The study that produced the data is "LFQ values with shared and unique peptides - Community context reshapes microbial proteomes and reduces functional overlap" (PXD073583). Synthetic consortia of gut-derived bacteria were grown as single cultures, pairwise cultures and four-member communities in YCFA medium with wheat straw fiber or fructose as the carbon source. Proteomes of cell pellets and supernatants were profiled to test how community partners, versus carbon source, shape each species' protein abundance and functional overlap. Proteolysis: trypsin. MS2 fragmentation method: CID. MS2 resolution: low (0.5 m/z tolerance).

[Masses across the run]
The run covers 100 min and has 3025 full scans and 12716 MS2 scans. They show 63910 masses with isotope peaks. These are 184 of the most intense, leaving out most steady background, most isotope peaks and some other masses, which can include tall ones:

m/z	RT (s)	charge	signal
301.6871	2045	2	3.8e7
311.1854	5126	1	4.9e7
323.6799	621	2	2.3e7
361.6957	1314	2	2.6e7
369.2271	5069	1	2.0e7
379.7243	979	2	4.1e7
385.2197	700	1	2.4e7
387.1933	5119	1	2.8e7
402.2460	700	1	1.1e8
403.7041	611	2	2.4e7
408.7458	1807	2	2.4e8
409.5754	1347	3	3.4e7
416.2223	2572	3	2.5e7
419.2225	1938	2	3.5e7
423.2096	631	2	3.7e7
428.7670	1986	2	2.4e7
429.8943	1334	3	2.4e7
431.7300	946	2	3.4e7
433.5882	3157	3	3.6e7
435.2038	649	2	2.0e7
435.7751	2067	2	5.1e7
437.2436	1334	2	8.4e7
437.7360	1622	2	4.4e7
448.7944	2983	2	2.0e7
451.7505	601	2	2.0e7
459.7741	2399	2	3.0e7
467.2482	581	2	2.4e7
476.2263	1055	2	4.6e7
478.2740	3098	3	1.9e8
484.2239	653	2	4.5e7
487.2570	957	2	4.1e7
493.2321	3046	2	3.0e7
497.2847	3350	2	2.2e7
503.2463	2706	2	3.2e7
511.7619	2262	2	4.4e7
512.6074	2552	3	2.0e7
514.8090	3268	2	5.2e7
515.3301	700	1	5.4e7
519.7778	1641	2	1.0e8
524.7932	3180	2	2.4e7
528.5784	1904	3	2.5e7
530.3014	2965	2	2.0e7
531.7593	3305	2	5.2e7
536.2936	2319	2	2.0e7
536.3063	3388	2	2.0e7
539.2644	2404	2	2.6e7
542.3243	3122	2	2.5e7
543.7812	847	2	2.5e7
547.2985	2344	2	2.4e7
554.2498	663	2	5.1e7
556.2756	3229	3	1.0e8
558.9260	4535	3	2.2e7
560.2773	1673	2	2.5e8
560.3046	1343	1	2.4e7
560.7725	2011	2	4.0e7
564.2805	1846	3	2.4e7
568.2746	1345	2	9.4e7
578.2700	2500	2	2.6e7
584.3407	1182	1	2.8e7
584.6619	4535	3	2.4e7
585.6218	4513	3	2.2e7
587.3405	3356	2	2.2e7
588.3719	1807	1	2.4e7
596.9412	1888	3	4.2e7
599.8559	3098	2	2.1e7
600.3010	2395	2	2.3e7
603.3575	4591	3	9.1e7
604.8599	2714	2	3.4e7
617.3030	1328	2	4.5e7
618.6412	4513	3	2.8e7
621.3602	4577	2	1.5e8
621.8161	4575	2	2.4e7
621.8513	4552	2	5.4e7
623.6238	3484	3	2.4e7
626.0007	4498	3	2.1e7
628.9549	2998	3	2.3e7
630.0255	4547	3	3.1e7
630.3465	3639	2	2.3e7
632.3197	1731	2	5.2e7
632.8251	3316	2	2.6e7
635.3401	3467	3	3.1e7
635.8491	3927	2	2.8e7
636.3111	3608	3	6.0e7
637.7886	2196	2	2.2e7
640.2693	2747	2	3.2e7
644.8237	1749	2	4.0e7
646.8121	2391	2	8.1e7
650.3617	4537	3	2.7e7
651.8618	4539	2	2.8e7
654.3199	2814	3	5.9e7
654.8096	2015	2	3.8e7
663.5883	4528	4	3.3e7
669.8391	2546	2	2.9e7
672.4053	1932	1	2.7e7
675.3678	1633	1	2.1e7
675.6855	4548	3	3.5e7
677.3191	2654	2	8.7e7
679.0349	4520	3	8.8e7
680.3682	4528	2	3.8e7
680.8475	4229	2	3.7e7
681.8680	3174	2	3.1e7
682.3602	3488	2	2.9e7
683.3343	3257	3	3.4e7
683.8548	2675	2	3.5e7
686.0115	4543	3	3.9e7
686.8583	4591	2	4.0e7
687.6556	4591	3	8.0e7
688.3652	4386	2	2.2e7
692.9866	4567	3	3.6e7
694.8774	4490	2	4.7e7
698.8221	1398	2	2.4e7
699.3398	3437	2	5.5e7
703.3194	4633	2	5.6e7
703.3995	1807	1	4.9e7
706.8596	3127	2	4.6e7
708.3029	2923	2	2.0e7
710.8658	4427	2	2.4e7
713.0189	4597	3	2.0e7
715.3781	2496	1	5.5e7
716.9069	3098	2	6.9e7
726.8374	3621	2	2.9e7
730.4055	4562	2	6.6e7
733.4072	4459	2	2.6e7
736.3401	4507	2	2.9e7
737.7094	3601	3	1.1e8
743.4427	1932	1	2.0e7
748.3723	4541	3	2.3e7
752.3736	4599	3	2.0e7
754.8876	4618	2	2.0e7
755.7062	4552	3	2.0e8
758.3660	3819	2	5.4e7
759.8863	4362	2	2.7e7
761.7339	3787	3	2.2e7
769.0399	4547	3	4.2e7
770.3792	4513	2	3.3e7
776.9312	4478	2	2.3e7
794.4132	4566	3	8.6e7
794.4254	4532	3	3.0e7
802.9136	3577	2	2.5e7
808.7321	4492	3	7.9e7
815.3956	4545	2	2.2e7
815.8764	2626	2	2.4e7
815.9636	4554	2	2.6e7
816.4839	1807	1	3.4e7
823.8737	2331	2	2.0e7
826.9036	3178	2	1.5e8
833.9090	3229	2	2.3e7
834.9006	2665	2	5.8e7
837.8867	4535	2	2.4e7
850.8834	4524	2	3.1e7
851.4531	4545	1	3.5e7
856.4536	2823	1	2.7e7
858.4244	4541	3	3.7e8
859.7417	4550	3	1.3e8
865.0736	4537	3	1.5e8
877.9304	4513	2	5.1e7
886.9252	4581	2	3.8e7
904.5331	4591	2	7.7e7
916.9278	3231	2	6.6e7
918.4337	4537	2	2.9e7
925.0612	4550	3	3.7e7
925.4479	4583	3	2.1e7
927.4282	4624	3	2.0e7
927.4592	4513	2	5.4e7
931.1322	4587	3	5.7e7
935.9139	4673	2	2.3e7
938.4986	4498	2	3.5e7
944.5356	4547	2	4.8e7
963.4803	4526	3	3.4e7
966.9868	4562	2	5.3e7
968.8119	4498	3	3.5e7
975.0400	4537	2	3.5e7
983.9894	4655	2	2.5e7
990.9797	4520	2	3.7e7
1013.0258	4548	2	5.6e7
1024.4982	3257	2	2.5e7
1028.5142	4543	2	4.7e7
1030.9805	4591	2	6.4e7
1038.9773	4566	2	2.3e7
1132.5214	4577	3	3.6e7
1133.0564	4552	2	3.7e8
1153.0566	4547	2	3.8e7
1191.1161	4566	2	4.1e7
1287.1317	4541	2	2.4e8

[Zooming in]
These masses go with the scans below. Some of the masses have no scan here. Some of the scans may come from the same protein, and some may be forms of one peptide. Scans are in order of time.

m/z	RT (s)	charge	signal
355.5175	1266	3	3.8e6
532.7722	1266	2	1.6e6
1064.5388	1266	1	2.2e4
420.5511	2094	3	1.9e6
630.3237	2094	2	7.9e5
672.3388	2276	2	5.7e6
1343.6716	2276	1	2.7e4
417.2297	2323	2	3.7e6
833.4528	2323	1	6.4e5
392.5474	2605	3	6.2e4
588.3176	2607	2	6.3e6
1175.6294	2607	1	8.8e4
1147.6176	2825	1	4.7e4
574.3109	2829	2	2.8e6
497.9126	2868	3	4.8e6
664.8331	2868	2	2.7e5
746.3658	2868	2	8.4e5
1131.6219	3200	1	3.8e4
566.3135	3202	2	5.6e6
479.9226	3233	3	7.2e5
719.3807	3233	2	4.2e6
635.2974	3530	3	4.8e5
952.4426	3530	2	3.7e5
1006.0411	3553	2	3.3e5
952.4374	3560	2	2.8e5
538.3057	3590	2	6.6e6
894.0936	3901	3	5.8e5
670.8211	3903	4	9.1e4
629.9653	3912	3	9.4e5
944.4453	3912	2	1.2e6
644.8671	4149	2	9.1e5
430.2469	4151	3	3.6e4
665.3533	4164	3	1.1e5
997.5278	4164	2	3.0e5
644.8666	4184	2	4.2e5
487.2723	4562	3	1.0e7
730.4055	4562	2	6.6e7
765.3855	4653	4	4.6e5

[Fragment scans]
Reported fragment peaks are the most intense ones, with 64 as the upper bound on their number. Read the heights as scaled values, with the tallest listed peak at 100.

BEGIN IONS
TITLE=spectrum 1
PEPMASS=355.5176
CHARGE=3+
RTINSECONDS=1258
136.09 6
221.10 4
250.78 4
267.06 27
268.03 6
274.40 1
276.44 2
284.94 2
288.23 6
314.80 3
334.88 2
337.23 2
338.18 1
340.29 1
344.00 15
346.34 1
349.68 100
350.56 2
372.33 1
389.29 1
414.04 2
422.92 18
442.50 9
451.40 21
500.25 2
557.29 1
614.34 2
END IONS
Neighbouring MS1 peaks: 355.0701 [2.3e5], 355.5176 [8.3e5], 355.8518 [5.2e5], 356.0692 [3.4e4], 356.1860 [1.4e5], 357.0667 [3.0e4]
Ion assignments:
m/z 221.10: b2
m/z 250.78: y4^2+
m/z 288.23: y2
m/z 314.80: y5^2+
m/z 349.68: parent-18^3+
m/z 422.92: y7^2+
m/z 442.50: y8-18^2+
m/z 451.40: y8^2+
m/z 500.25: y4
Best hit: YGTDKPDLR
Conf.: almost certain, 99%
Next best: none in contention
Source protein: Aspartate--tRNA ligase (aspS, A0A1M6BWM7, Butyrivibrio fibrisolvens)

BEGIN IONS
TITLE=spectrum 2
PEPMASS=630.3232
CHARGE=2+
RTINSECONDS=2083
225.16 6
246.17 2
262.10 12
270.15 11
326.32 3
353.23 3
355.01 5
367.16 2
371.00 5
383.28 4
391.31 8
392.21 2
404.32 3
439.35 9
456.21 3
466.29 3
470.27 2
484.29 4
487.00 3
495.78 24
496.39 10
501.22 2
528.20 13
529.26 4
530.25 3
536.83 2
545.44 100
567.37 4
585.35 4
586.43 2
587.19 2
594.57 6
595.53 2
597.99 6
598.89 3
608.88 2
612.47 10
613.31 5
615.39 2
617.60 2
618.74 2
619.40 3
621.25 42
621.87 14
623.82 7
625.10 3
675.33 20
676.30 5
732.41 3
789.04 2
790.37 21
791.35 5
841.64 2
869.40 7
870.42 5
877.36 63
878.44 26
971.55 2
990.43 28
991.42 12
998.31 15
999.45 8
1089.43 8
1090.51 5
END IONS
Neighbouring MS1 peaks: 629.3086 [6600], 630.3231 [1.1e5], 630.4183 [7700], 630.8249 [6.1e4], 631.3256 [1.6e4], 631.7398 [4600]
Ion assignments:
m/z 262.10: y2
m/z 270.15: b3
m/z 383.28: b4
m/z 391.31: y3
m/z 392.21: y3 13C
m/z 439.35: y7^2+
m/z 470.27: b5
m/z 495.78: y8^2+
m/z 528.20: y4
m/z 529.26: y4 13C
m/z 545.44: y9^2+
m/z 567.37: b6-18
m/z 585.35: b6
m/z 621.25: parent-18^2+
m/z 675.33: y5
m/z 676.30: y5 13C
m/z 732.41: b7
m/z 790.37: y6
m/z 791.35: y6 13C
m/z 869.40: b8
m/z 870.42: b8 13C
m/z 877.36: y7
m/z 878.44: y7 13C
m/z 990.43: y8
m/z 991.42: y8 13C
m/z 1089.43: y9
m/z 1090.51: y9 13C
Best hit: AVVISDFHESR
Conf.: almost certain, 99%
Next best: none in contention
Source protein: Aspartate--tRNA ligase (aspS, A0A1M6BWM7, Butyrivibrio fibrisolvens)

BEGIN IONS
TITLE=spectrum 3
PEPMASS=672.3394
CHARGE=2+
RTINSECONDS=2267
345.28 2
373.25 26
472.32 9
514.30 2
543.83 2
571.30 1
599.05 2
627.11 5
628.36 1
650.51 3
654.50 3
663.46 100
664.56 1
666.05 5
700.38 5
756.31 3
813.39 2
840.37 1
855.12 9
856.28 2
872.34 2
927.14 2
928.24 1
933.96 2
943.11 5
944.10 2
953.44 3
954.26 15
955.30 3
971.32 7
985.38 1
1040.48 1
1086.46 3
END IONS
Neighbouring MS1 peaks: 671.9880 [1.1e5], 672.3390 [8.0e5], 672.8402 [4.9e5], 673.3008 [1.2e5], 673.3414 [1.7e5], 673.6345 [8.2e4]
Ion assignments:
m/z 373.25: y3
m/z 472.32: y4
m/z 571.30: y5
m/z 627.11: b6-17
m/z 663.46: parent-18^2+
m/z 700.38: y6
m/z 756.31: b7-17
m/z 813.39: y7
m/z 855.12: b8-17
m/z 856.28: b8-17 13C
m/z 872.34: b8
m/z 953.44: b9-18
m/z 954.26: b9-17
m/z 955.30: b9-17 13C
m/z 971.32: b9
m/z 1086.46: y10
Best hit: QETGDIEVVPEK
Conf.: almost certain, 99%
Next best: none in contention
Source protein: Aspartate--tRNA ligase (aspS, A0A1M6BWM7, Butyrivibrio fibrisolvens)

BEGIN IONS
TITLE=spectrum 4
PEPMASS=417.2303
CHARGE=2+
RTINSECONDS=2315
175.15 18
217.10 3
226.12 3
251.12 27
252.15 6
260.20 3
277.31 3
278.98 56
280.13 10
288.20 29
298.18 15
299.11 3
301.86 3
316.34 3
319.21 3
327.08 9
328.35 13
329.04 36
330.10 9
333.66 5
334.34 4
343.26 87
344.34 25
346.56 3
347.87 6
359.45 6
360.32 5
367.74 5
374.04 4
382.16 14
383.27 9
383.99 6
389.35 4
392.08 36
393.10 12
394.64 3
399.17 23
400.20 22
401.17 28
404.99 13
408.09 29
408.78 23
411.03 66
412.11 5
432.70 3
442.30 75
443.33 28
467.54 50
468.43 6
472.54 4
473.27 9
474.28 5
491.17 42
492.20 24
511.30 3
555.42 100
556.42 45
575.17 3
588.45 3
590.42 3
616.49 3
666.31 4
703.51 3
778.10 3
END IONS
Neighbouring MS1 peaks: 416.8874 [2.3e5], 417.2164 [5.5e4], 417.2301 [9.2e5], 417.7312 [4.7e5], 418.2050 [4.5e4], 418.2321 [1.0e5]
Ion assignments:
m/z 175.15: y1
m/z 251.12: a2
m/z 278.98: b2
m/z 343.26: y3
m/z 392.08: b3
m/z 393.10: b3 13C
m/z 408.09: parent-18^2+
m/z 442.30: y4
m/z 443.33: y4 13C
m/z 473.27: b4-18
m/z 491.17: b4
m/z 555.42: y5
m/z 556.42: y5 13C
m/z 588.45: b5
Best hit: DYLVPAR
Conf.: almost certain, 99%
Next best: none in contention
Source protein: Aspartate--tRNA ligase (aspS, A0A1M6BWM7, Butyrivibrio fibrisolvens)

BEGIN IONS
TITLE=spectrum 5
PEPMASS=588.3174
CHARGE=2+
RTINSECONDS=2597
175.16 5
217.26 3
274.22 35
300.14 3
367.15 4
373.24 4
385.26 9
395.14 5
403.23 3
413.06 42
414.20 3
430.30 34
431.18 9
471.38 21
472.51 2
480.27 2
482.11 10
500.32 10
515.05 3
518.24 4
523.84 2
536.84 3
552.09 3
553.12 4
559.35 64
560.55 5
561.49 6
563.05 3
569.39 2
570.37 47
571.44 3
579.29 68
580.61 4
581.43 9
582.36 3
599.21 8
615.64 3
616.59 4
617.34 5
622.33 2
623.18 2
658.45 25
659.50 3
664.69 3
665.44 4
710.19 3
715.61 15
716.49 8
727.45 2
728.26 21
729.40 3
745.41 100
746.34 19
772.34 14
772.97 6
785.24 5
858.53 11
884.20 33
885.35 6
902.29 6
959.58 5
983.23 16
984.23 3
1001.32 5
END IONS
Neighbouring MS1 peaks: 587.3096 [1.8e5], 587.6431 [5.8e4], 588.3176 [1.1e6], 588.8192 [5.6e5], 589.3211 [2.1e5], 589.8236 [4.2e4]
Ion assignments:
m/z 175.16: y1
m/z 274.22: y2
m/z 300.14: b3-18
m/z 373.24: y3
m/z 403.23: a4
m/z 430.30: y4
m/z 471.38: y9-18^2+
m/z 480.27: y9^2+
m/z 500.32: b5-18
m/z 518.24: b5
m/z 523.84: y10^2+
m/z 559.35: y5
m/z 579.29: parent-18^2+
m/z 599.21: b6-18
m/z 617.34: b6
m/z 658.45: y6
m/z 659.50: y6 13C
m/z 727.45: y7-18
m/z 745.41: y7
m/z 858.53: y8
m/z 959.58: y9
Best hit: ESTISVEGVVR
Conf.: almost certain, 99%
Next best: none in contention
Source protein: Aspartate--tRNA ligase (aspS, A0A1M6BWM7, Butyrivibrio fibrisolvens)

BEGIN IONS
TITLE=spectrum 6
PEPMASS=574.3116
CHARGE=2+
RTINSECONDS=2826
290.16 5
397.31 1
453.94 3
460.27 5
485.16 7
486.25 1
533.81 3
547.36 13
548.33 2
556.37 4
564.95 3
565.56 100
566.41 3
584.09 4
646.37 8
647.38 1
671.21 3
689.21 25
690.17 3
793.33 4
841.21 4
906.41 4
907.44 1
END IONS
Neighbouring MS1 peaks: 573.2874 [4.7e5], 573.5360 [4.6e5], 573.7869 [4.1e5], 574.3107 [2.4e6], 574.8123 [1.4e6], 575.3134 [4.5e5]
Ion assignments:
m/z 290.16: y2
m/z 453.94: y8^2+
m/z 460.27: y4
m/z 485.16: b4-17
m/z 486.25: b4-17 13C
m/z 547.36: y5
m/z 548.33: y5 13C
m/z 565.56: parent-18^2+
m/z 646.37: y6
m/z 647.38: y6 13C
m/z 793.33: y7
m/z 906.41: y8
m/z 907.44: y8 13C
Best hit: QLLM(+15.99)VSGIDR
Conf.: almost certain, 99%
Next best: none in contention
Source protein: Aspartate--tRNA ligase (aspS, A0A1M6BWM7, Butyrivibrio fibrisolvens)

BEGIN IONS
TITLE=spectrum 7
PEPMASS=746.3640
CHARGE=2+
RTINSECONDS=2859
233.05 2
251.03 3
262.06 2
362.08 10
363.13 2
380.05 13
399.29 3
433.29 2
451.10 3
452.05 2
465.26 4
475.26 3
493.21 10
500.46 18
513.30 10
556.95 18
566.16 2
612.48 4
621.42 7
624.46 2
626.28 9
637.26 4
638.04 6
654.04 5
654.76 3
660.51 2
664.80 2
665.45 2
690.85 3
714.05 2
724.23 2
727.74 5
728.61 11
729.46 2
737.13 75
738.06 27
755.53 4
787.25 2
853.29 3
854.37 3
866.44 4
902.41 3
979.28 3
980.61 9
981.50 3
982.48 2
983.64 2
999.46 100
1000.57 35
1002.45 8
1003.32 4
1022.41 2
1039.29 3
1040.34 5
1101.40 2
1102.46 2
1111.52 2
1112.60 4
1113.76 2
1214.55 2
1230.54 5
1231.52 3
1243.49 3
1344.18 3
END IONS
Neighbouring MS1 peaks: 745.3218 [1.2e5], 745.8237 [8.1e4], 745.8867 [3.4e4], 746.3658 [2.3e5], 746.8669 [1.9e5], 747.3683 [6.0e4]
Ion assignments:
m/z 233.05: b2-18
m/z 251.03: b2
m/z 262.06: y2
m/z 362.08: b3-18
m/z 380.05: b3
m/z 399.29: y3
m/z 465.26: a4
m/z 475.26: b4-18
m/z 493.21: b4
m/z 500.46: y8^2+
m/z 513.30: y4
m/z 556.95: y9^2+
m/z 621.42: y10^2+
m/z 626.28: y5
m/z 664.80: y11^2+
m/z 737.13: parent-18^2+
m/z 866.44: b7
m/z 902.41: y7
m/z 999.46: y8
m/z 1000.57: y8 13C
m/z 1112.60: y9
m/z 1113.76: y9 13C
m/z 1230.54: b10
m/z 1231.52: b10 13C
Best hit: YSELPFEINHSR
Conf.: almost certain, 99%
Next best: none in contention
Source protein: Aspartate--tRNA ligase (aspS, A0A1M6BWM7, Butyrivibrio fibrisolvens)

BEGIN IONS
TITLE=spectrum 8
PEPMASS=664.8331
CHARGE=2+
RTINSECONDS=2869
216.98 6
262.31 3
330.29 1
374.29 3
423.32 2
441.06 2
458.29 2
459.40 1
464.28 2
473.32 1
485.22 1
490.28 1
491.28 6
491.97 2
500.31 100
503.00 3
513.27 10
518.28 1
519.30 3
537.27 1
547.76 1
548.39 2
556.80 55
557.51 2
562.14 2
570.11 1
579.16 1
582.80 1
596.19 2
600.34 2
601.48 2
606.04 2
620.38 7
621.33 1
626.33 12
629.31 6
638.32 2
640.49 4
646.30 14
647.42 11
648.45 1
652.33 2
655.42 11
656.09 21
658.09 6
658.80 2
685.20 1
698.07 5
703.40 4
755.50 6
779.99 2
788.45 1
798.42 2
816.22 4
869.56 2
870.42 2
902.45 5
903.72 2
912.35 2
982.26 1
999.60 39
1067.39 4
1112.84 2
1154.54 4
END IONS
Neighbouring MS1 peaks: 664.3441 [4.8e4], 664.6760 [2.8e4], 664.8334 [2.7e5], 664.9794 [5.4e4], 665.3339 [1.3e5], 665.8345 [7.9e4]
Relative to scan 7, the neutral mass is about 163.06 Da lighter. The two peak together, so the shorter may have broken off the longer in the ion source. Recurring here: scan 7's y2, y4, y5, y8, y8^2+ and y9^2+. Moved by the same mass: scan 7's b3 to 216.98 (b2 here), b7 to 703.40 (b6 here), b10 to 1067.39 (b9 here).
Ion assignments:
m/z 216.98: b2
m/z 262.31: y2
m/z 500.31: y8^2+
m/z 513.27: y4
m/z 556.80: y9^2+
m/z 626.33: y5
m/z 656.09: parent-18^2+
m/z 703.40: b6
m/z 755.50: y6
m/z 816.22: b7
m/z 999.60: y8
m/z 1067.39: b9
m/z 1154.54: b10
Best hit: SELPFEINHSR
Conf.: almost certain, 99%
Next best: none in contention
Source protein: Aspartate--tRNA ligase (aspS, A0A1M6BWM7, Butyrivibrio fibrisolvens)

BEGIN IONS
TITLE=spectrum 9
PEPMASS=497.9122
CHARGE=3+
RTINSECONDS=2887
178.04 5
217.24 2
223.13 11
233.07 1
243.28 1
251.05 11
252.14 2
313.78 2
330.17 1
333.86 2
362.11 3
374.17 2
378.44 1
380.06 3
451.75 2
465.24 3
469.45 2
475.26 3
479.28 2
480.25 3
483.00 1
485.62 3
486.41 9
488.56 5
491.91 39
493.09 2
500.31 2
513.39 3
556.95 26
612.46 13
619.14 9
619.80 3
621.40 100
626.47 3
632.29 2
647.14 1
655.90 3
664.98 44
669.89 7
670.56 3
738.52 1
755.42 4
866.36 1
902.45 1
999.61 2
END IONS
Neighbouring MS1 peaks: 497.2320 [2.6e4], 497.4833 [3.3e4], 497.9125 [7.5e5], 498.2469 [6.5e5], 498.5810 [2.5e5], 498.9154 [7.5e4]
Same neutral mass as scan 7, in a different charge state and at about the same time. The peaks in common include that scan's b2, b3, y4, y5, y7, y9^2+, y10^2+ and y11^2+.
Ion assignments:
m/z 223.13: a2
m/z 251.05: b2
m/z 362.11: b3-18
m/z 380.06: b3
m/z 451.75: y7^2+
m/z 465.24: a4
m/z 475.26: b4-18
m/z 491.91: parent-18^3+
m/z 513.39: y4
m/z 556.95: y9^2+
m/z 612.46: y10-18^2+
m/z 621.40: y10^2+
m/z 626.47: y5
m/z 655.90: y11-18^2+
m/z 664.98: y11^2+
m/z 755.42: y6
m/z 902.45: y7
Best hit: YSELPFEINHSR
Conf.: almost certain, 99%
Next best: none in contention
Source protein: Aspartate--tRNA ligase (aspS, A0A1M6BWM7, Butyrivibrio fibrisolvens)

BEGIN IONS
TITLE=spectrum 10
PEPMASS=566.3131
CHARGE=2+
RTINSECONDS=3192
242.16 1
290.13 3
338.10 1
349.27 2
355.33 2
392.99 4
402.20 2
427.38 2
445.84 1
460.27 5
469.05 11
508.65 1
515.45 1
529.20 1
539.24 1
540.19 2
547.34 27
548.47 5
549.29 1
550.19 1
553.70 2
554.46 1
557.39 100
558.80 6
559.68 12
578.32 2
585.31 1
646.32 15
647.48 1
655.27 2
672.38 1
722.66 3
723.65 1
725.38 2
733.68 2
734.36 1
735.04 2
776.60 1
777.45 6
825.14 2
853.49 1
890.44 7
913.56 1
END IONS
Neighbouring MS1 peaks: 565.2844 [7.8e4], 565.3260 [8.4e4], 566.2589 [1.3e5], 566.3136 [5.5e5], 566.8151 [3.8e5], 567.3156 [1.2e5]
Compared with scan 6, this peptide measures about 16.00 Da lighter. The peaks in common include scan 6's y2, y4, y5 and y6. Moved by the same mass: that scan's y7 to 777.45, y8 to 890.44.
Ion assignments:
m/z 290.13: y2
m/z 460.27: y4
m/z 547.34: y5
m/z 548.47: y5 13C
m/z 557.39: parent-18^2+
m/z 646.32: y6
m/z 647.48: y6 13C
m/z 777.45: y7
m/z 890.44: y8
Best hit: QLLMVSGIDR
Conf.: almost certain, 99%
Next best: none in contention
Source protein: Aspartate--tRNA ligase (aspS, A0A1M6BWM7, Butyrivibrio fibrisolvens)

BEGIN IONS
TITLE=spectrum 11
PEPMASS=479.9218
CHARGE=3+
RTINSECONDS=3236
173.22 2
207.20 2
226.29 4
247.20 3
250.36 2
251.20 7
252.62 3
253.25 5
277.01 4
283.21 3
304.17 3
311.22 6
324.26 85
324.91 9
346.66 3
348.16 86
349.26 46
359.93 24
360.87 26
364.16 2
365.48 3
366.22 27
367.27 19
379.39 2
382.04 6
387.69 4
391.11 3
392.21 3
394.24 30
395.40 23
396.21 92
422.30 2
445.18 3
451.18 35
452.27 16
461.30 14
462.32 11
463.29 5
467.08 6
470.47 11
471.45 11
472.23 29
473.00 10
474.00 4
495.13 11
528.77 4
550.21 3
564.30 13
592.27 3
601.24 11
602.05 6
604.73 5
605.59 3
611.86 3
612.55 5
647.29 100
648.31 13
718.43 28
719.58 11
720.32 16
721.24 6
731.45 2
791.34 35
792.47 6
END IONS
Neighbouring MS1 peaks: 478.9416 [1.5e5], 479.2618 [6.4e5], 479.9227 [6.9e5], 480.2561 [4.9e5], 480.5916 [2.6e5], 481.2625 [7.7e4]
Ion assignments:
m/z 311.22: b2
m/z 324.26: y5^2+
m/z 359.93: y6^2+
m/z 360.87: b6^2+
m/z 364.16: b3-18
m/z 382.04: b3
m/z 396.21: b7^2+
m/z 422.30: y3
m/z 472.23: y8^2+
m/z 495.13: b4
m/z 528.77: y9^2+
m/z 550.21: y4
m/z 564.30: y10^2+ or a5
m/z 592.27: b5
m/z 647.29: y5
m/z 648.31: y5 13C
m/z 718.43: y6
m/z 719.58: y6 13C
m/z 720.32: b6
m/z 721.24: b6 13C
m/z 791.34: b7
m/z 792.47: b7 13C
Best hit: FYALPQAPQQFK
Conf.: almost certain, 99%
Next best: none in contention
Source protein: Aspartate--tRNA ligase (aspS, A0A1M6BWM7, Butyrivibrio fibrisolvens)

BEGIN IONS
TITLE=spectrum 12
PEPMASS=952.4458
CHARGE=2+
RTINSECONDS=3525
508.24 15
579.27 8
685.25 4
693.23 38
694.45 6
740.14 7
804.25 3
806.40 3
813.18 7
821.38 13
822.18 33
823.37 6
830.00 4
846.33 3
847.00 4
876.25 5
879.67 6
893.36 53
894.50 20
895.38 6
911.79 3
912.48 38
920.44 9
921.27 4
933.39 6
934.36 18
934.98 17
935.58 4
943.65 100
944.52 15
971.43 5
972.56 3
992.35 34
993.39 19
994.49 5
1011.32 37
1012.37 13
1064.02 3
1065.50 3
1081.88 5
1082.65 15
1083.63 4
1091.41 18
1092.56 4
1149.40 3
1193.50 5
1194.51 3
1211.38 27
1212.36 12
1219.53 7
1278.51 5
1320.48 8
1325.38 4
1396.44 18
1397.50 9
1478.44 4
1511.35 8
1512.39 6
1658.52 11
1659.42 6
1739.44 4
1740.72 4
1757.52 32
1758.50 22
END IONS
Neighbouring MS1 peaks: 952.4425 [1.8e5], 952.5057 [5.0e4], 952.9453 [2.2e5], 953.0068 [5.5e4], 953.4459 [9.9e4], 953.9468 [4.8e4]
Ion assignments:
m/z 508.24: y4
m/z 579.27: y5
m/z 685.25: b6
m/z 693.23: y6
m/z 804.25: y7-18
m/z 813.18: b7
m/z 821.38: y15^2+
m/z 822.18: y7
m/z 823.37: y7 13C
m/z 876.25: y8-17
m/z 893.36: y8
m/z 894.50: y8 13C
m/z 912.48: b8
m/z 943.65: parent-18^2+
m/z 992.35: y9
m/z 1011.32: b9
m/z 1012.37: b9 13C
m/z 1065.50: b10-17
m/z 1082.65: b10
m/z 1083.63: b10 13C
m/z 1091.41: y10
m/z 1092.56: y10 13C
m/z 1193.50: b11-18
m/z 1211.38: b11
m/z 1212.36: b11 13C
m/z 1219.53: y11
m/z 1320.48: y12
m/z 1325.38: b12
m/z 1396.44: b13
m/z 1397.50: b13 13C
m/z 1511.35: b14
m/z 1512.39: b14 13C
m/z 1658.52: b15
m/z 1659.42: b15 13C
m/z 1740.72: b16-17
m/z 1757.52: b16
m/z 1758.50: b16 13C
Best hit: DFYGTTQVVAENADM(+15.99)VK
Conf.: almost certain, 99%
Next best: none in contention
Source protein: Aspartate--tRNA ligase (aspS, A0A1M6BWM7, Butyrivibrio fibrisolvens)

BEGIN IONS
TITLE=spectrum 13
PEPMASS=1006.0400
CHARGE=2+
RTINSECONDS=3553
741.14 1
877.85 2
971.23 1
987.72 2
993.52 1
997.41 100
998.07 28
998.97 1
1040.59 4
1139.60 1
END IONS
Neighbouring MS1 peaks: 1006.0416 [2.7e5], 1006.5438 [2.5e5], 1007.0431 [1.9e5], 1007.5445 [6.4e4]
Ion assignments:
m/z 997.41: parent-18^2+
m/z 1040.59: y9
Best hit: QETGDIEVVPEKVEILGR
Conf.: about even, 60%
Next best: none in contention
Source protein: Aspartate--tRNA ligase (aspS, A0A1M6BWM7, Butyrivibrio fibrisolvens), if the peptide is right

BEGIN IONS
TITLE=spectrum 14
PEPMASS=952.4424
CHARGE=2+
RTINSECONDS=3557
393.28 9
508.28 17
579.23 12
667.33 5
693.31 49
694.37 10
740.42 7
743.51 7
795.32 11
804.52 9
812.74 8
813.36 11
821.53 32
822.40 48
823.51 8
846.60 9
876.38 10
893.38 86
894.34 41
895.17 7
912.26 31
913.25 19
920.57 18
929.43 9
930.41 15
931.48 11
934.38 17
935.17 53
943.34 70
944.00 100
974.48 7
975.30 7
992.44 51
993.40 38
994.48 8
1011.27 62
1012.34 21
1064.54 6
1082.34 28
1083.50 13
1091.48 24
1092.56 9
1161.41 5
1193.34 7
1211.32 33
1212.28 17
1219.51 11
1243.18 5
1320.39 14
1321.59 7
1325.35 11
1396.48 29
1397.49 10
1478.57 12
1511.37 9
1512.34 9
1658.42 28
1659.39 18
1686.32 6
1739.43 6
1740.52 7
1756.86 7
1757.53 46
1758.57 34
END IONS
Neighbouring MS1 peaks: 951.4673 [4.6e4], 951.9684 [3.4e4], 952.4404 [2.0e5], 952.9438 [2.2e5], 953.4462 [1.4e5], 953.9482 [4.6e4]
Same precursor as scan 12. Shared peaks include scan 12's y6, y7, y8, y9, y10, y11, y12 and y15^2+.
Ion assignments:
m/z 393.28: y3
m/z 508.28: y4
m/z 579.23: y5
m/z 667.33: b6-18
m/z 693.31: y6
m/z 694.37: y6 13C
m/z 795.32: b7-18
m/z 813.36: b7
m/z 821.53: y15^2+
m/z 822.40: y7
m/z 823.51: y7 13C
m/z 876.38: y8-17
m/z 893.38: y8
m/z 894.34: y8 13C
m/z 912.26: b8
m/z 913.25: b8 13C
m/z 943.34: parent-18^2+
m/z 974.48: y9-18
m/z 975.30: y9-17
m/z 992.44: y9
m/z 993.40: y9 13C
m/z 1011.27: b9
m/z 1012.34: b9 13C
m/z 1064.54: b10-18
m/z 1082.34: b10
m/z 1083.50: b10 13C
m/z 1091.48: y10
m/z 1092.56: y10 13C
m/z 1193.34: b11-18
m/z 1211.32: b11
m/z 1212.28: b11 13C
m/z 1219.51: y11
m/z 1320.39: y12
m/z 1325.35: b12
m/z 1396.48: b13
m/z 1397.49: b13 13C
m/z 1478.57: y14
m/z 1511.37: b14
m/z 1512.34: b14 13C
m/z 1658.42: b15
m/z 1659.39: b15 13C
m/z 1739.43: b16-18
m/z 1757.53: b16
m/z 1758.57: b16 13C
Best hit: DFYGTTQVVAENADM(+15.99)VK
Conf.: almost certain, 99%
Next best: none in contention
Source protein: Aspartate--tRNA ligase (aspS, A0A1M6BWM7, Butyrivibrio fibrisolvens)

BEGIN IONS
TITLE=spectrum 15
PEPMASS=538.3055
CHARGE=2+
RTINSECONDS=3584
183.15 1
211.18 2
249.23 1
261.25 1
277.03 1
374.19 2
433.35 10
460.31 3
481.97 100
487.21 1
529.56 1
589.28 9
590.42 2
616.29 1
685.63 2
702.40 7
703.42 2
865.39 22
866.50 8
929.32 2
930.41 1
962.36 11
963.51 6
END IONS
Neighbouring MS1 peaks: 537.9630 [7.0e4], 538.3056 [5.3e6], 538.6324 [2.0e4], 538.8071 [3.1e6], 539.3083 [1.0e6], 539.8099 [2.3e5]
Ion assignments:
m/z 183.15: a2
m/z 211.18: b2
m/z 374.19: b3
m/z 433.35: y7^2+
m/z 460.31: y4
m/z 481.97: y8^2+
m/z 487.21: b4
m/z 589.28: y5
m/z 590.42: y5 13C
m/z 616.29: b5
m/z 702.40: y6
m/z 703.42: y6 13C
m/z 865.39: y7
m/z 866.50: y7 13C
m/z 929.32: b8
m/z 930.41: b8 13C
m/z 962.36: y8
m/z 963.51: y8 13C
Best hit: IPYLEALEK
Conf.: almost certain, 99%
Next best: none in contention
Source protein: Aspartate--tRNA ligase (aspS, A0A1M6BWM7, Butyrivibrio fibrisolvens)

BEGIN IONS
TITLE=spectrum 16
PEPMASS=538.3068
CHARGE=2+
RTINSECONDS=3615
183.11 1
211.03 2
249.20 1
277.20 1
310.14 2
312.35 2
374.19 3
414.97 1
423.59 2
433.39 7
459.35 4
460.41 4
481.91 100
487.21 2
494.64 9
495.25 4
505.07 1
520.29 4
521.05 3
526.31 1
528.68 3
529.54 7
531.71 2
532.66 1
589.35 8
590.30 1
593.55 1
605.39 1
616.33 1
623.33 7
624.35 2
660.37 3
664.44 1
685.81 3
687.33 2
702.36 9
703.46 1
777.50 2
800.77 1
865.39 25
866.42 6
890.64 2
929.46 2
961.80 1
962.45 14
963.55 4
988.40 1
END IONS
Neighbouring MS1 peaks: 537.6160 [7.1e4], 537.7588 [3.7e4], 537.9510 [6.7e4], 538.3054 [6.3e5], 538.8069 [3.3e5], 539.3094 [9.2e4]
Same precursor as scan 15. The peaks in common include scan 15's b5, b8, y5, y6, y7, y7^2+, y8 and y8^2+.
Ion assignments:
m/z 211.03: b2
m/z 374.19: b3
m/z 433.39: y7^2+
m/z 459.35: a4
m/z 481.91: y8^2+
m/z 487.21: b4
m/z 589.35: y5
m/z 590.30: y5 13C
m/z 616.33: b5
m/z 687.33: b6
m/z 702.36: y6
m/z 703.46: y6 13C
m/z 865.39: y7
m/z 866.42: y7 13C
m/z 929.46: b8
m/z 962.45: y8
m/z 963.55: y8 13C
Best hit: IPYLEALEK
Conf.: almost certain, 99%
Next best: none in contention
Source protein: Aspartate--tRNA ligase (aspS, A0A1M6BWM7, Butyrivibrio fibrisolvens)

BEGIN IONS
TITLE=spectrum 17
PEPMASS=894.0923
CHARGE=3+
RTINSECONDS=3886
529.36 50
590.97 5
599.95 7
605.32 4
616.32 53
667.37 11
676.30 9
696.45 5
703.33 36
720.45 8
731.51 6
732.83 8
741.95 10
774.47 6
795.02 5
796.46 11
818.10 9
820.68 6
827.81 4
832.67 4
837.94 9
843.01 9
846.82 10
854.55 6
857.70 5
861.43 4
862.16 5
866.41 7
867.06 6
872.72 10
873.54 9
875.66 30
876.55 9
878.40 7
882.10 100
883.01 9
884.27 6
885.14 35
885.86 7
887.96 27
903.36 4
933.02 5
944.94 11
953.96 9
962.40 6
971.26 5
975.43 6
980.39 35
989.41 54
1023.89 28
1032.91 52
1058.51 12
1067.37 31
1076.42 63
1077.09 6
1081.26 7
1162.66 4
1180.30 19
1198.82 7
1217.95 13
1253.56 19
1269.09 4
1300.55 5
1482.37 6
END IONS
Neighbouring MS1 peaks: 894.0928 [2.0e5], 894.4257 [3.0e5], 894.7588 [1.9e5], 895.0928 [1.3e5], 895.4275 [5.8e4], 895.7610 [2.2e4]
Ion assignments:
m/z 529.36: y5
m/z 599.95: y12^2+
m/z 616.32: y6
m/z 703.33: y7
m/z 741.95: b13^2+
m/z 774.47: y8
m/z 837.94: b15-18^2+
m/z 846.82: b15^2+
m/z 875.66: y9
m/z 876.55: y9 13C
m/z 944.94: b17-18^2+
m/z 953.96: b17^2+
m/z 989.41: b18^2+
m/z 1032.91: b19^2+
m/z 1076.42: b20^2+
m/z 1180.30: y22^2+
m/z 1198.82: y12
m/z 1217.95: b23^2+
m/z 1253.56: y23^2+ or b24^2+
Best hit: SSM(+15.99)LDHGFM(+15.99)EITTPILTASSPEGAR
Conf.: highly likely, 90%
Next best: none in contention
Source protein: Aspartate--tRNA ligase (aspS, A0A1M6BWM7, Butyrivibrio fibrisolvens)

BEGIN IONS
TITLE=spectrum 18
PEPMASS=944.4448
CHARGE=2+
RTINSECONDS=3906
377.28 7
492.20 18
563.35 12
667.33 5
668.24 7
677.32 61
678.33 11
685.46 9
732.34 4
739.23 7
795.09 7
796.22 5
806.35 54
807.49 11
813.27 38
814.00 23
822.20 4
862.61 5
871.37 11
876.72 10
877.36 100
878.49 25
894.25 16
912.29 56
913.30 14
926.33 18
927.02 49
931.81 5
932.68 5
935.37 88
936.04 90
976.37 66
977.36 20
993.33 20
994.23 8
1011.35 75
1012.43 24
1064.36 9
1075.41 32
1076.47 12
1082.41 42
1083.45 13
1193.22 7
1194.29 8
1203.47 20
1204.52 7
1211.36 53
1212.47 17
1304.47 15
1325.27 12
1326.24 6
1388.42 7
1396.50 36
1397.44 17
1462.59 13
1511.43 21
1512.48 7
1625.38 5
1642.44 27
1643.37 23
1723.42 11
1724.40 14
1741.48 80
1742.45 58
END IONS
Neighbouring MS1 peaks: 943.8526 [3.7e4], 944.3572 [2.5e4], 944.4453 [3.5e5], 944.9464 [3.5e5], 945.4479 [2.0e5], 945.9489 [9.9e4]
Against scan 14, the neutral mass is about 16.00 Da lighter. The peaks in common include scan 14's b7, b8, b9, b10, b11, b13 and b14. Shifted by that mass: scan 14's b15 to 1642.44, y3 to 377.28, y4 to 492.20, y5 to 563.35, y6 to 677.32.
Ion assignments:
m/z 377.28: y3
m/z 492.20: y4
m/z 563.35: y5
m/z 667.33: b6-18
m/z 677.32: y6
m/z 678.33: y6 13C
m/z 795.09: b7-18
m/z 806.35: y7
m/z 807.49: y7 13C
m/z 813.27: b7
m/z 877.36: y8
m/z 878.49: y8 13C
m/z 894.25: b8-18
m/z 912.29: b8
m/z 913.30: b8 13C
m/z 935.37: parent-18^2+
m/z 976.37: y9
m/z 977.36: y9 13C
m/z 993.33: b9-18
m/z 1011.35: b9
m/z 1012.43: b9 13C
m/z 1064.36: b10-18
m/z 1075.41: y10
m/z 1076.47: y10 13C
m/z 1082.41: b10
m/z 1083.45: b10 13C
m/z 1203.47: y11
m/z 1204.52: y11 13C
m/z 1211.36: b11
m/z 1212.47: b11 13C
m/z 1304.47: y12
m/z 1388.42: y13-17
m/z 1396.50: b13
m/z 1397.44: b13 13C
m/z 1462.59: y14
m/z 1511.43: b14
m/z 1512.48: b14 13C
m/z 1642.44: b15
m/z 1643.37: b15 13C
Best hit: DFYGTTQVVAENADMVK
Conf.: almost certain, 99%
Next best: none in contention
Source protein: Aspartate--tRNA ligase (aspS, A0A1M6BWM7, Butyrivibrio fibrisolvens)

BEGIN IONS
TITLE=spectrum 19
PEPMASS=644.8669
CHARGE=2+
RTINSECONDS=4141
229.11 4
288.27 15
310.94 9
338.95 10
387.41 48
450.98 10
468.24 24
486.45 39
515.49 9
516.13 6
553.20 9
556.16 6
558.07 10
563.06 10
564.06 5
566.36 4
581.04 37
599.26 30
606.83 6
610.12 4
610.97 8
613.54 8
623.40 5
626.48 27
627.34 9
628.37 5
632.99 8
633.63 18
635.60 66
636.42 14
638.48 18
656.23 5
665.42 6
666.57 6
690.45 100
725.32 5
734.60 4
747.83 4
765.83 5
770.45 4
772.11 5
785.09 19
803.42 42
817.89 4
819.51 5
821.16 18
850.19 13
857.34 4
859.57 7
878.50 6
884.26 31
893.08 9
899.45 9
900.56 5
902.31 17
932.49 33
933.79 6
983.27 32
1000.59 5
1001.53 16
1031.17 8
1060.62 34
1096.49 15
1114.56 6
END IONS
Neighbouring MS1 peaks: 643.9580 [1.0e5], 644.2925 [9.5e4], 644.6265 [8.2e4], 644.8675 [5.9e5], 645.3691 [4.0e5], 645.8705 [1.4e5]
Ion assignments:
m/z 229.11: b2
m/z 288.27: y2
m/z 387.41: y3
m/z 468.24: b5-18
m/z 486.45: y4
m/z 599.26: b6
m/z 633.63: y5
m/z 635.60: parent-18^2+
m/z 638.48: b7-18
m/z 656.23: b7
m/z 690.45: y6
m/z 803.42: y7 or b8
m/z 902.31: b9
m/z 932.49: y8
m/z 1001.53: b10
m/z 1060.62: y10
m/z 1096.49: b11-18
m/z 1114.56: b11
Best hit: EVGAELGFVVIR
Conf.: almost certain, 99%
Next best: none in contention
Source protein: Aspartate--tRNA ligase (aspS, A0A1M6BWM7, Butyrivibrio fibrisolvens)

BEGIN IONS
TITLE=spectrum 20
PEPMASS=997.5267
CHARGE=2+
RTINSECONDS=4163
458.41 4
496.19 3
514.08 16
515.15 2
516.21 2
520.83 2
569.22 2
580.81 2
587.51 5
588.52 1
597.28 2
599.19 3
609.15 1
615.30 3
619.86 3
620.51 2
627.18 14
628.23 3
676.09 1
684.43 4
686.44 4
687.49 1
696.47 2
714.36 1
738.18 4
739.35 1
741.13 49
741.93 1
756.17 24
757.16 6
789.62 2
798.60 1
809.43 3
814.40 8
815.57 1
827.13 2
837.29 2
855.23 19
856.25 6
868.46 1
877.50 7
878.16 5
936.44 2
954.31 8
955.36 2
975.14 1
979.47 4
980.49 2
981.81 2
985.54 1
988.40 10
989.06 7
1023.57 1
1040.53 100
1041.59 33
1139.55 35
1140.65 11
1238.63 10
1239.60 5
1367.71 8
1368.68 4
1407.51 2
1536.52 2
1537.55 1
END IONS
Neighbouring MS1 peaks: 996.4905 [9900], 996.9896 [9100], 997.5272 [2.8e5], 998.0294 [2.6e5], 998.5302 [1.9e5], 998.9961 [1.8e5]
Ion assignments:
m/z 496.19: b5-18
m/z 514.08: b5
m/z 515.15: b5 13C
m/z 599.19: a6
m/z 609.15: b6-18
m/z 619.86: y11^2+
m/z 627.18: b6
m/z 628.23: b6 13C
m/z 684.43: y12^2+
m/z 686.44: y6
m/z 687.49: y6 13C
m/z 738.18: b7-18
m/z 739.35: b7-18 13C
m/z 741.13: y13^2+
m/z 756.17: b7
m/z 757.16: b7 13C
m/z 814.40: y7
m/z 815.57: y7 13C
m/z 837.29: b8-18
m/z 855.23: b8
m/z 856.25: b8 13C
m/z 877.50: y16^2+
m/z 936.44: b9-18
m/z 954.31: b9
m/z 955.36: b9 13C
m/z 988.40: parent-18^2+
m/z 1040.53: y9
m/z 1041.59: y9 13C
m/z 1139.55: y10
m/z 1140.65: y10 13C
m/z 1238.63: y11
m/z 1239.60: y11 13C
m/z 1367.71: y12
m/z 1368.68: y12 13C
m/z 1536.52: b14
m/z 1537.55: b14 13C
Best hit: (-17.03)-QETGDIEVVPEKVEILGR
Conf.: almost certain, 99%
Next best: none in contention
Source protein: Aspartate--tRNA ligase (aspS, A0A1M6BWM7, Butyrivibrio fibrisolvens)

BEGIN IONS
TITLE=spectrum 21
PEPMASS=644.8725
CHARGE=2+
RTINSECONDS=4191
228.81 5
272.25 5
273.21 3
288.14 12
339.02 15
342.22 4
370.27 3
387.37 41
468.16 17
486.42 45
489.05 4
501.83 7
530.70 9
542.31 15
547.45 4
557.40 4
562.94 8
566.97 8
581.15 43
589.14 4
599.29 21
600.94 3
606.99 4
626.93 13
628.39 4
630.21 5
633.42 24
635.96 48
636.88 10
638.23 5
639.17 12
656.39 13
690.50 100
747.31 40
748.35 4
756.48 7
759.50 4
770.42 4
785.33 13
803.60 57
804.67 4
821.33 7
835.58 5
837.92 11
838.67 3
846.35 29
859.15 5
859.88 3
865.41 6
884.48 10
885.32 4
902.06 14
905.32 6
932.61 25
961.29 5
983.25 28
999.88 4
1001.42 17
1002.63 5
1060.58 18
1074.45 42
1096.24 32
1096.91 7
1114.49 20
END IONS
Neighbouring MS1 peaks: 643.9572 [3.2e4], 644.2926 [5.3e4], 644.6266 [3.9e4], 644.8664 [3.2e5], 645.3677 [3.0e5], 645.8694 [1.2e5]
The same precursor as scan 19. The peaks in common include that scan's b11, y2, y3, y4, y5, y6, y8 and y10.
Ion assignments:
m/z 288.14: y2
m/z 370.27: y3-17
m/z 387.37: y3
m/z 468.16: b5-18
m/z 486.42: y4
m/z 599.29: b6
m/z 628.39: a7
m/z 633.42: y5
m/z 635.96: parent-18^2+
m/z 638.23: b7-18
m/z 656.39: b7
m/z 690.50: y6
m/z 785.33: b8-18
m/z 803.60: y7
m/z 804.67: y7 13C
m/z 884.48: b9-18
m/z 885.32: b9-18 13C
m/z 932.61: y8
m/z 1001.42: b10
m/z 1060.58: y10
m/z 1114.49: b11
Best hit: EVGAELGFVVIR
Conf.: highly likely, 90%
Next best: none in contention
Source protein: Aspartate--tRNA ligase (aspS, A0A1M6BWM7, Butyrivibrio fibrisolvens)

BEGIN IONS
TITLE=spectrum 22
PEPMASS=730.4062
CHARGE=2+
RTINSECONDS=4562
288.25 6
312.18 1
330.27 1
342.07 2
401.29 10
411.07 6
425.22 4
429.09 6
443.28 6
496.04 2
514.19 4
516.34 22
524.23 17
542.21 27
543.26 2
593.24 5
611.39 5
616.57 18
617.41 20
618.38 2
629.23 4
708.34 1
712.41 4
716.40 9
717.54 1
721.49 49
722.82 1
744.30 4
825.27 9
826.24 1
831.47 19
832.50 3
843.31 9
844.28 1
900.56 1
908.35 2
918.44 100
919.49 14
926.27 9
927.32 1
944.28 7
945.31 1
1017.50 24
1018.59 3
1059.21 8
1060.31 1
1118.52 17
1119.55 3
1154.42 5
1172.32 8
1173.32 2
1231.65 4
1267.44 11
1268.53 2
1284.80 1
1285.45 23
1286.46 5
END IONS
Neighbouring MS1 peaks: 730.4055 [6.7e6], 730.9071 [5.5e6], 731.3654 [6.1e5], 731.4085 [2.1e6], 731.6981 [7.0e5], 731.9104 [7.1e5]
Ion assignments:
m/z 288.25: y2
m/z 342.07: b3
m/z 401.29: y3
m/z 425.22: b4-18
m/z 443.28: b4
m/z 514.19: a5
m/z 516.34: y4
m/z 524.23: b5-18
m/z 542.21: b5
m/z 543.26: b5 13C
m/z 611.39: b6-18
m/z 616.57: y11^2+
m/z 617.41: y5
m/z 618.38: y5 13C
m/z 629.23: b6
m/z 716.40: y6
m/z 717.54: y6 13C
m/z 721.49: parent-18^2+
m/z 744.30: b7
m/z 825.27: b8-18
m/z 826.24: b8-18 13C
m/z 831.47: y7
m/z 832.50: y7 13C
m/z 843.31: b8
m/z 844.28: b8 13C
m/z 918.44: y8
m/z 919.49: y8 13C
m/z 926.27: b9-18
m/z 927.32: b9-18 13C
m/z 944.28: b9
m/z 945.31: b9 13C
m/z 1017.50: y9
m/z 1018.59: y9 13C
m/z 1118.52: y10
m/z 1119.55: y10 13C
m/z 1154.42: b11-18
m/z 1172.32: b11
m/z 1173.32: b11 13C
m/z 1231.65: y11
m/z 1267.44: b12-18
m/z 1268.53: b12-18 13C
m/z 1285.45: b12
m/z 1286.46: b12 13C
Best hit: IDLTVSDVTDLLR
Conf.: almost certain, 99%
Next best: none in contention
Source protein: Aspartate--tRNA ligase (aspS, A0A1M6BWM7, Butyrivibrio fibrisolvens)

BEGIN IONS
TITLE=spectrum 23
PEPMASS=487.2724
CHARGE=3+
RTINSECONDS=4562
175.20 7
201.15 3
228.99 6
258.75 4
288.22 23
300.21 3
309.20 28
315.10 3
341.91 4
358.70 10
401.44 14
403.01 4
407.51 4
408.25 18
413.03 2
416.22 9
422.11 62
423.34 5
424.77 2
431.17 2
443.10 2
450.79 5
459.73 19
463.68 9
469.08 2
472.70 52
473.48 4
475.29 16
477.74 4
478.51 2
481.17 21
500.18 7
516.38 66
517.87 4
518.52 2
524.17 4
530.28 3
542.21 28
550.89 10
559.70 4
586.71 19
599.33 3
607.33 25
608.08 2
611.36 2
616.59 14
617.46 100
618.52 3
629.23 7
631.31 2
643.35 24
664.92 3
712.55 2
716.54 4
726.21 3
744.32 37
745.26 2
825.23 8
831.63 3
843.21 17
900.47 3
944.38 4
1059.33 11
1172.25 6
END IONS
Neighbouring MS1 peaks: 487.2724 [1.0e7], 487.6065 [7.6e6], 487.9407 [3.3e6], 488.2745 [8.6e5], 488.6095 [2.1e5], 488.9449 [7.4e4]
The same neutral mass as scan 22, in a different charge state and at about the same time. Recurring here: scan 22's b8, b9, y2, y3, y4, y5, y6 and y11^2+.
Ion assignments:
m/z 175.20: y1
m/z 228.99: b2
m/z 258.75: y4^2+
m/z 288.22: y2
m/z 309.20: y5^2+
m/z 315.10: b6^2+
m/z 358.70: y6^2+
m/z 401.44: y3
m/z 416.22: y7^2+
m/z 422.11: b8^2+
m/z 443.10: b4
m/z 459.73: y8^2+
m/z 463.68: b9-18^2+
m/z 472.70: b9^2+
m/z 481.17: parent-18^3+
m/z 516.38: y4
m/z 524.17: b5-18
m/z 530.28: b10^2+
m/z 542.21: b5
m/z 550.89: y10-18^2+
m/z 559.70: y10^2+
m/z 586.71: b11^2+
m/z 599.33: y5-18
m/z 607.33: y11-18^2+
m/z 611.36: b6-18
m/z 616.59: y11^2+
m/z 617.46: y5
m/z 618.52: y5 13C
m/z 629.23: b6
m/z 643.35: b12^2+
m/z 716.54: y6
m/z 744.32: b7
m/z 745.26: b7 13C
m/z 843.21: b8
m/z 900.47: y8-18
m/z 944.38: b9
m/z 1059.33: b10
Best hit: IDLTVSDVTDLLR
Conf.: almost certain, 99%
Next best: none in contention
Source protein: Aspartate--tRNA ligase (aspS, A0A1M6BWM7, Butyrivibrio fibrisolvens)

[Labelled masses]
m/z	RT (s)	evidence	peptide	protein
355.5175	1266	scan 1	YGTDKPDLR	aspS
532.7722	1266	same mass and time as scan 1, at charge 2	YGTDKPDLR	aspS
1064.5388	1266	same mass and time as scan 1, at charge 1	YGTDKPDLR	aspS
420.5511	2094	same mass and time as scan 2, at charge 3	AVVISDFHESR	aspS
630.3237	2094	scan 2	AVVISDFHESR	aspS
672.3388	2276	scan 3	QETGDIEVVPEK	aspS
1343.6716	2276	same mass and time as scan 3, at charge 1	QETGDIEVVPEK	aspS
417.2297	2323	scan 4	DYLVPAR	aspS
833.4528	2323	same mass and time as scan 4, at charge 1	DYLVPAR	aspS
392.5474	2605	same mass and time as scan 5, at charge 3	ESTISVEGVVR	aspS
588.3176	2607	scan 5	ESTISVEGVVR	aspS
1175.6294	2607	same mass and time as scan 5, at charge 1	ESTISVEGVVR	aspS
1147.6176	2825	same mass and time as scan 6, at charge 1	QLLM(+15.99)VSGIDR	aspS
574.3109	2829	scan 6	QLLM(+15.99)VSGIDR	aspS
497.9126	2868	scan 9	YSELPFEINHSR	aspS
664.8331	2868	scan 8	SELPFEINHSR	aspS
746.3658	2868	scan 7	YSELPFEINHSR	aspS
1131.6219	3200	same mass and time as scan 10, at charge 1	QLLMVSGIDR	aspS
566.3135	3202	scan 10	QLLMVSGIDR	aspS
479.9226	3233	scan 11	FYALPQAPQQFK	aspS
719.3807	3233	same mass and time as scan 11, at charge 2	FYALPQAPQQFK	aspS
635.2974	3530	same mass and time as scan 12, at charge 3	DFYGTTQVVAENADM(+15.99)VK	aspS
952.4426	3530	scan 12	DFYGTTQVVAENADM(+15.99)VK	aspS
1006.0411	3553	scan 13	QETGDIEVVPEKVEILGR (uncertain)	aspS, if the peptide is right
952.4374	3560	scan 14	DFYGTTQVVAENADM(+15.99)VK	aspS
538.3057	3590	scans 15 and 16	IPYLEALEK	aspS
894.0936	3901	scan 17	SSM(+15.99)LDHGFM(+15.99)EITTPILTASSPEGAR	aspS
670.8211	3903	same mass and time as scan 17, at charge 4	SSM(+15.99)LDHGFM(+15.99)EITTPILTASSPEGAR	aspS
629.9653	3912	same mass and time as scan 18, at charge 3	DFYGTTQVVAENADMVK	aspS
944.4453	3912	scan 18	DFYGTTQVVAENADMVK	aspS
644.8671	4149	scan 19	EVGAELGFVVIR	aspS
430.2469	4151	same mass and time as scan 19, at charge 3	EVGAELGFVVIR	aspS
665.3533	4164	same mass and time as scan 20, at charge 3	(-17.03)-QETGDIEVVPEKVEILGR	aspS
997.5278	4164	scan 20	(-17.03)-QETGDIEVVPEKVEILGR	aspS
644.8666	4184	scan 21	EVGAELGFVVIR	aspS
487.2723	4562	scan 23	IDLTVSDVTDLLR	aspS
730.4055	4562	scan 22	IDLTVSDVTDLLR	aspS
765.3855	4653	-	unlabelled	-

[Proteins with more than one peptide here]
- Scans 1, 2, 3, 4, 5, 6, 7, 8, 9, 10, 11, 12, 14, 15, 16, 17, 18, 19, 20, 21, 22 and 23: 15 peptides of Aspartate--tRNA ligase (aspS, A0A1M6BWM7, Butyrivibrio fibrisolvens). These scans cover residues 31-59, 67-77, 86-103, 106-117, 153-184, 190-211, 277-307 and 321-331 of its 591 residues. Scan 13 may belong here too.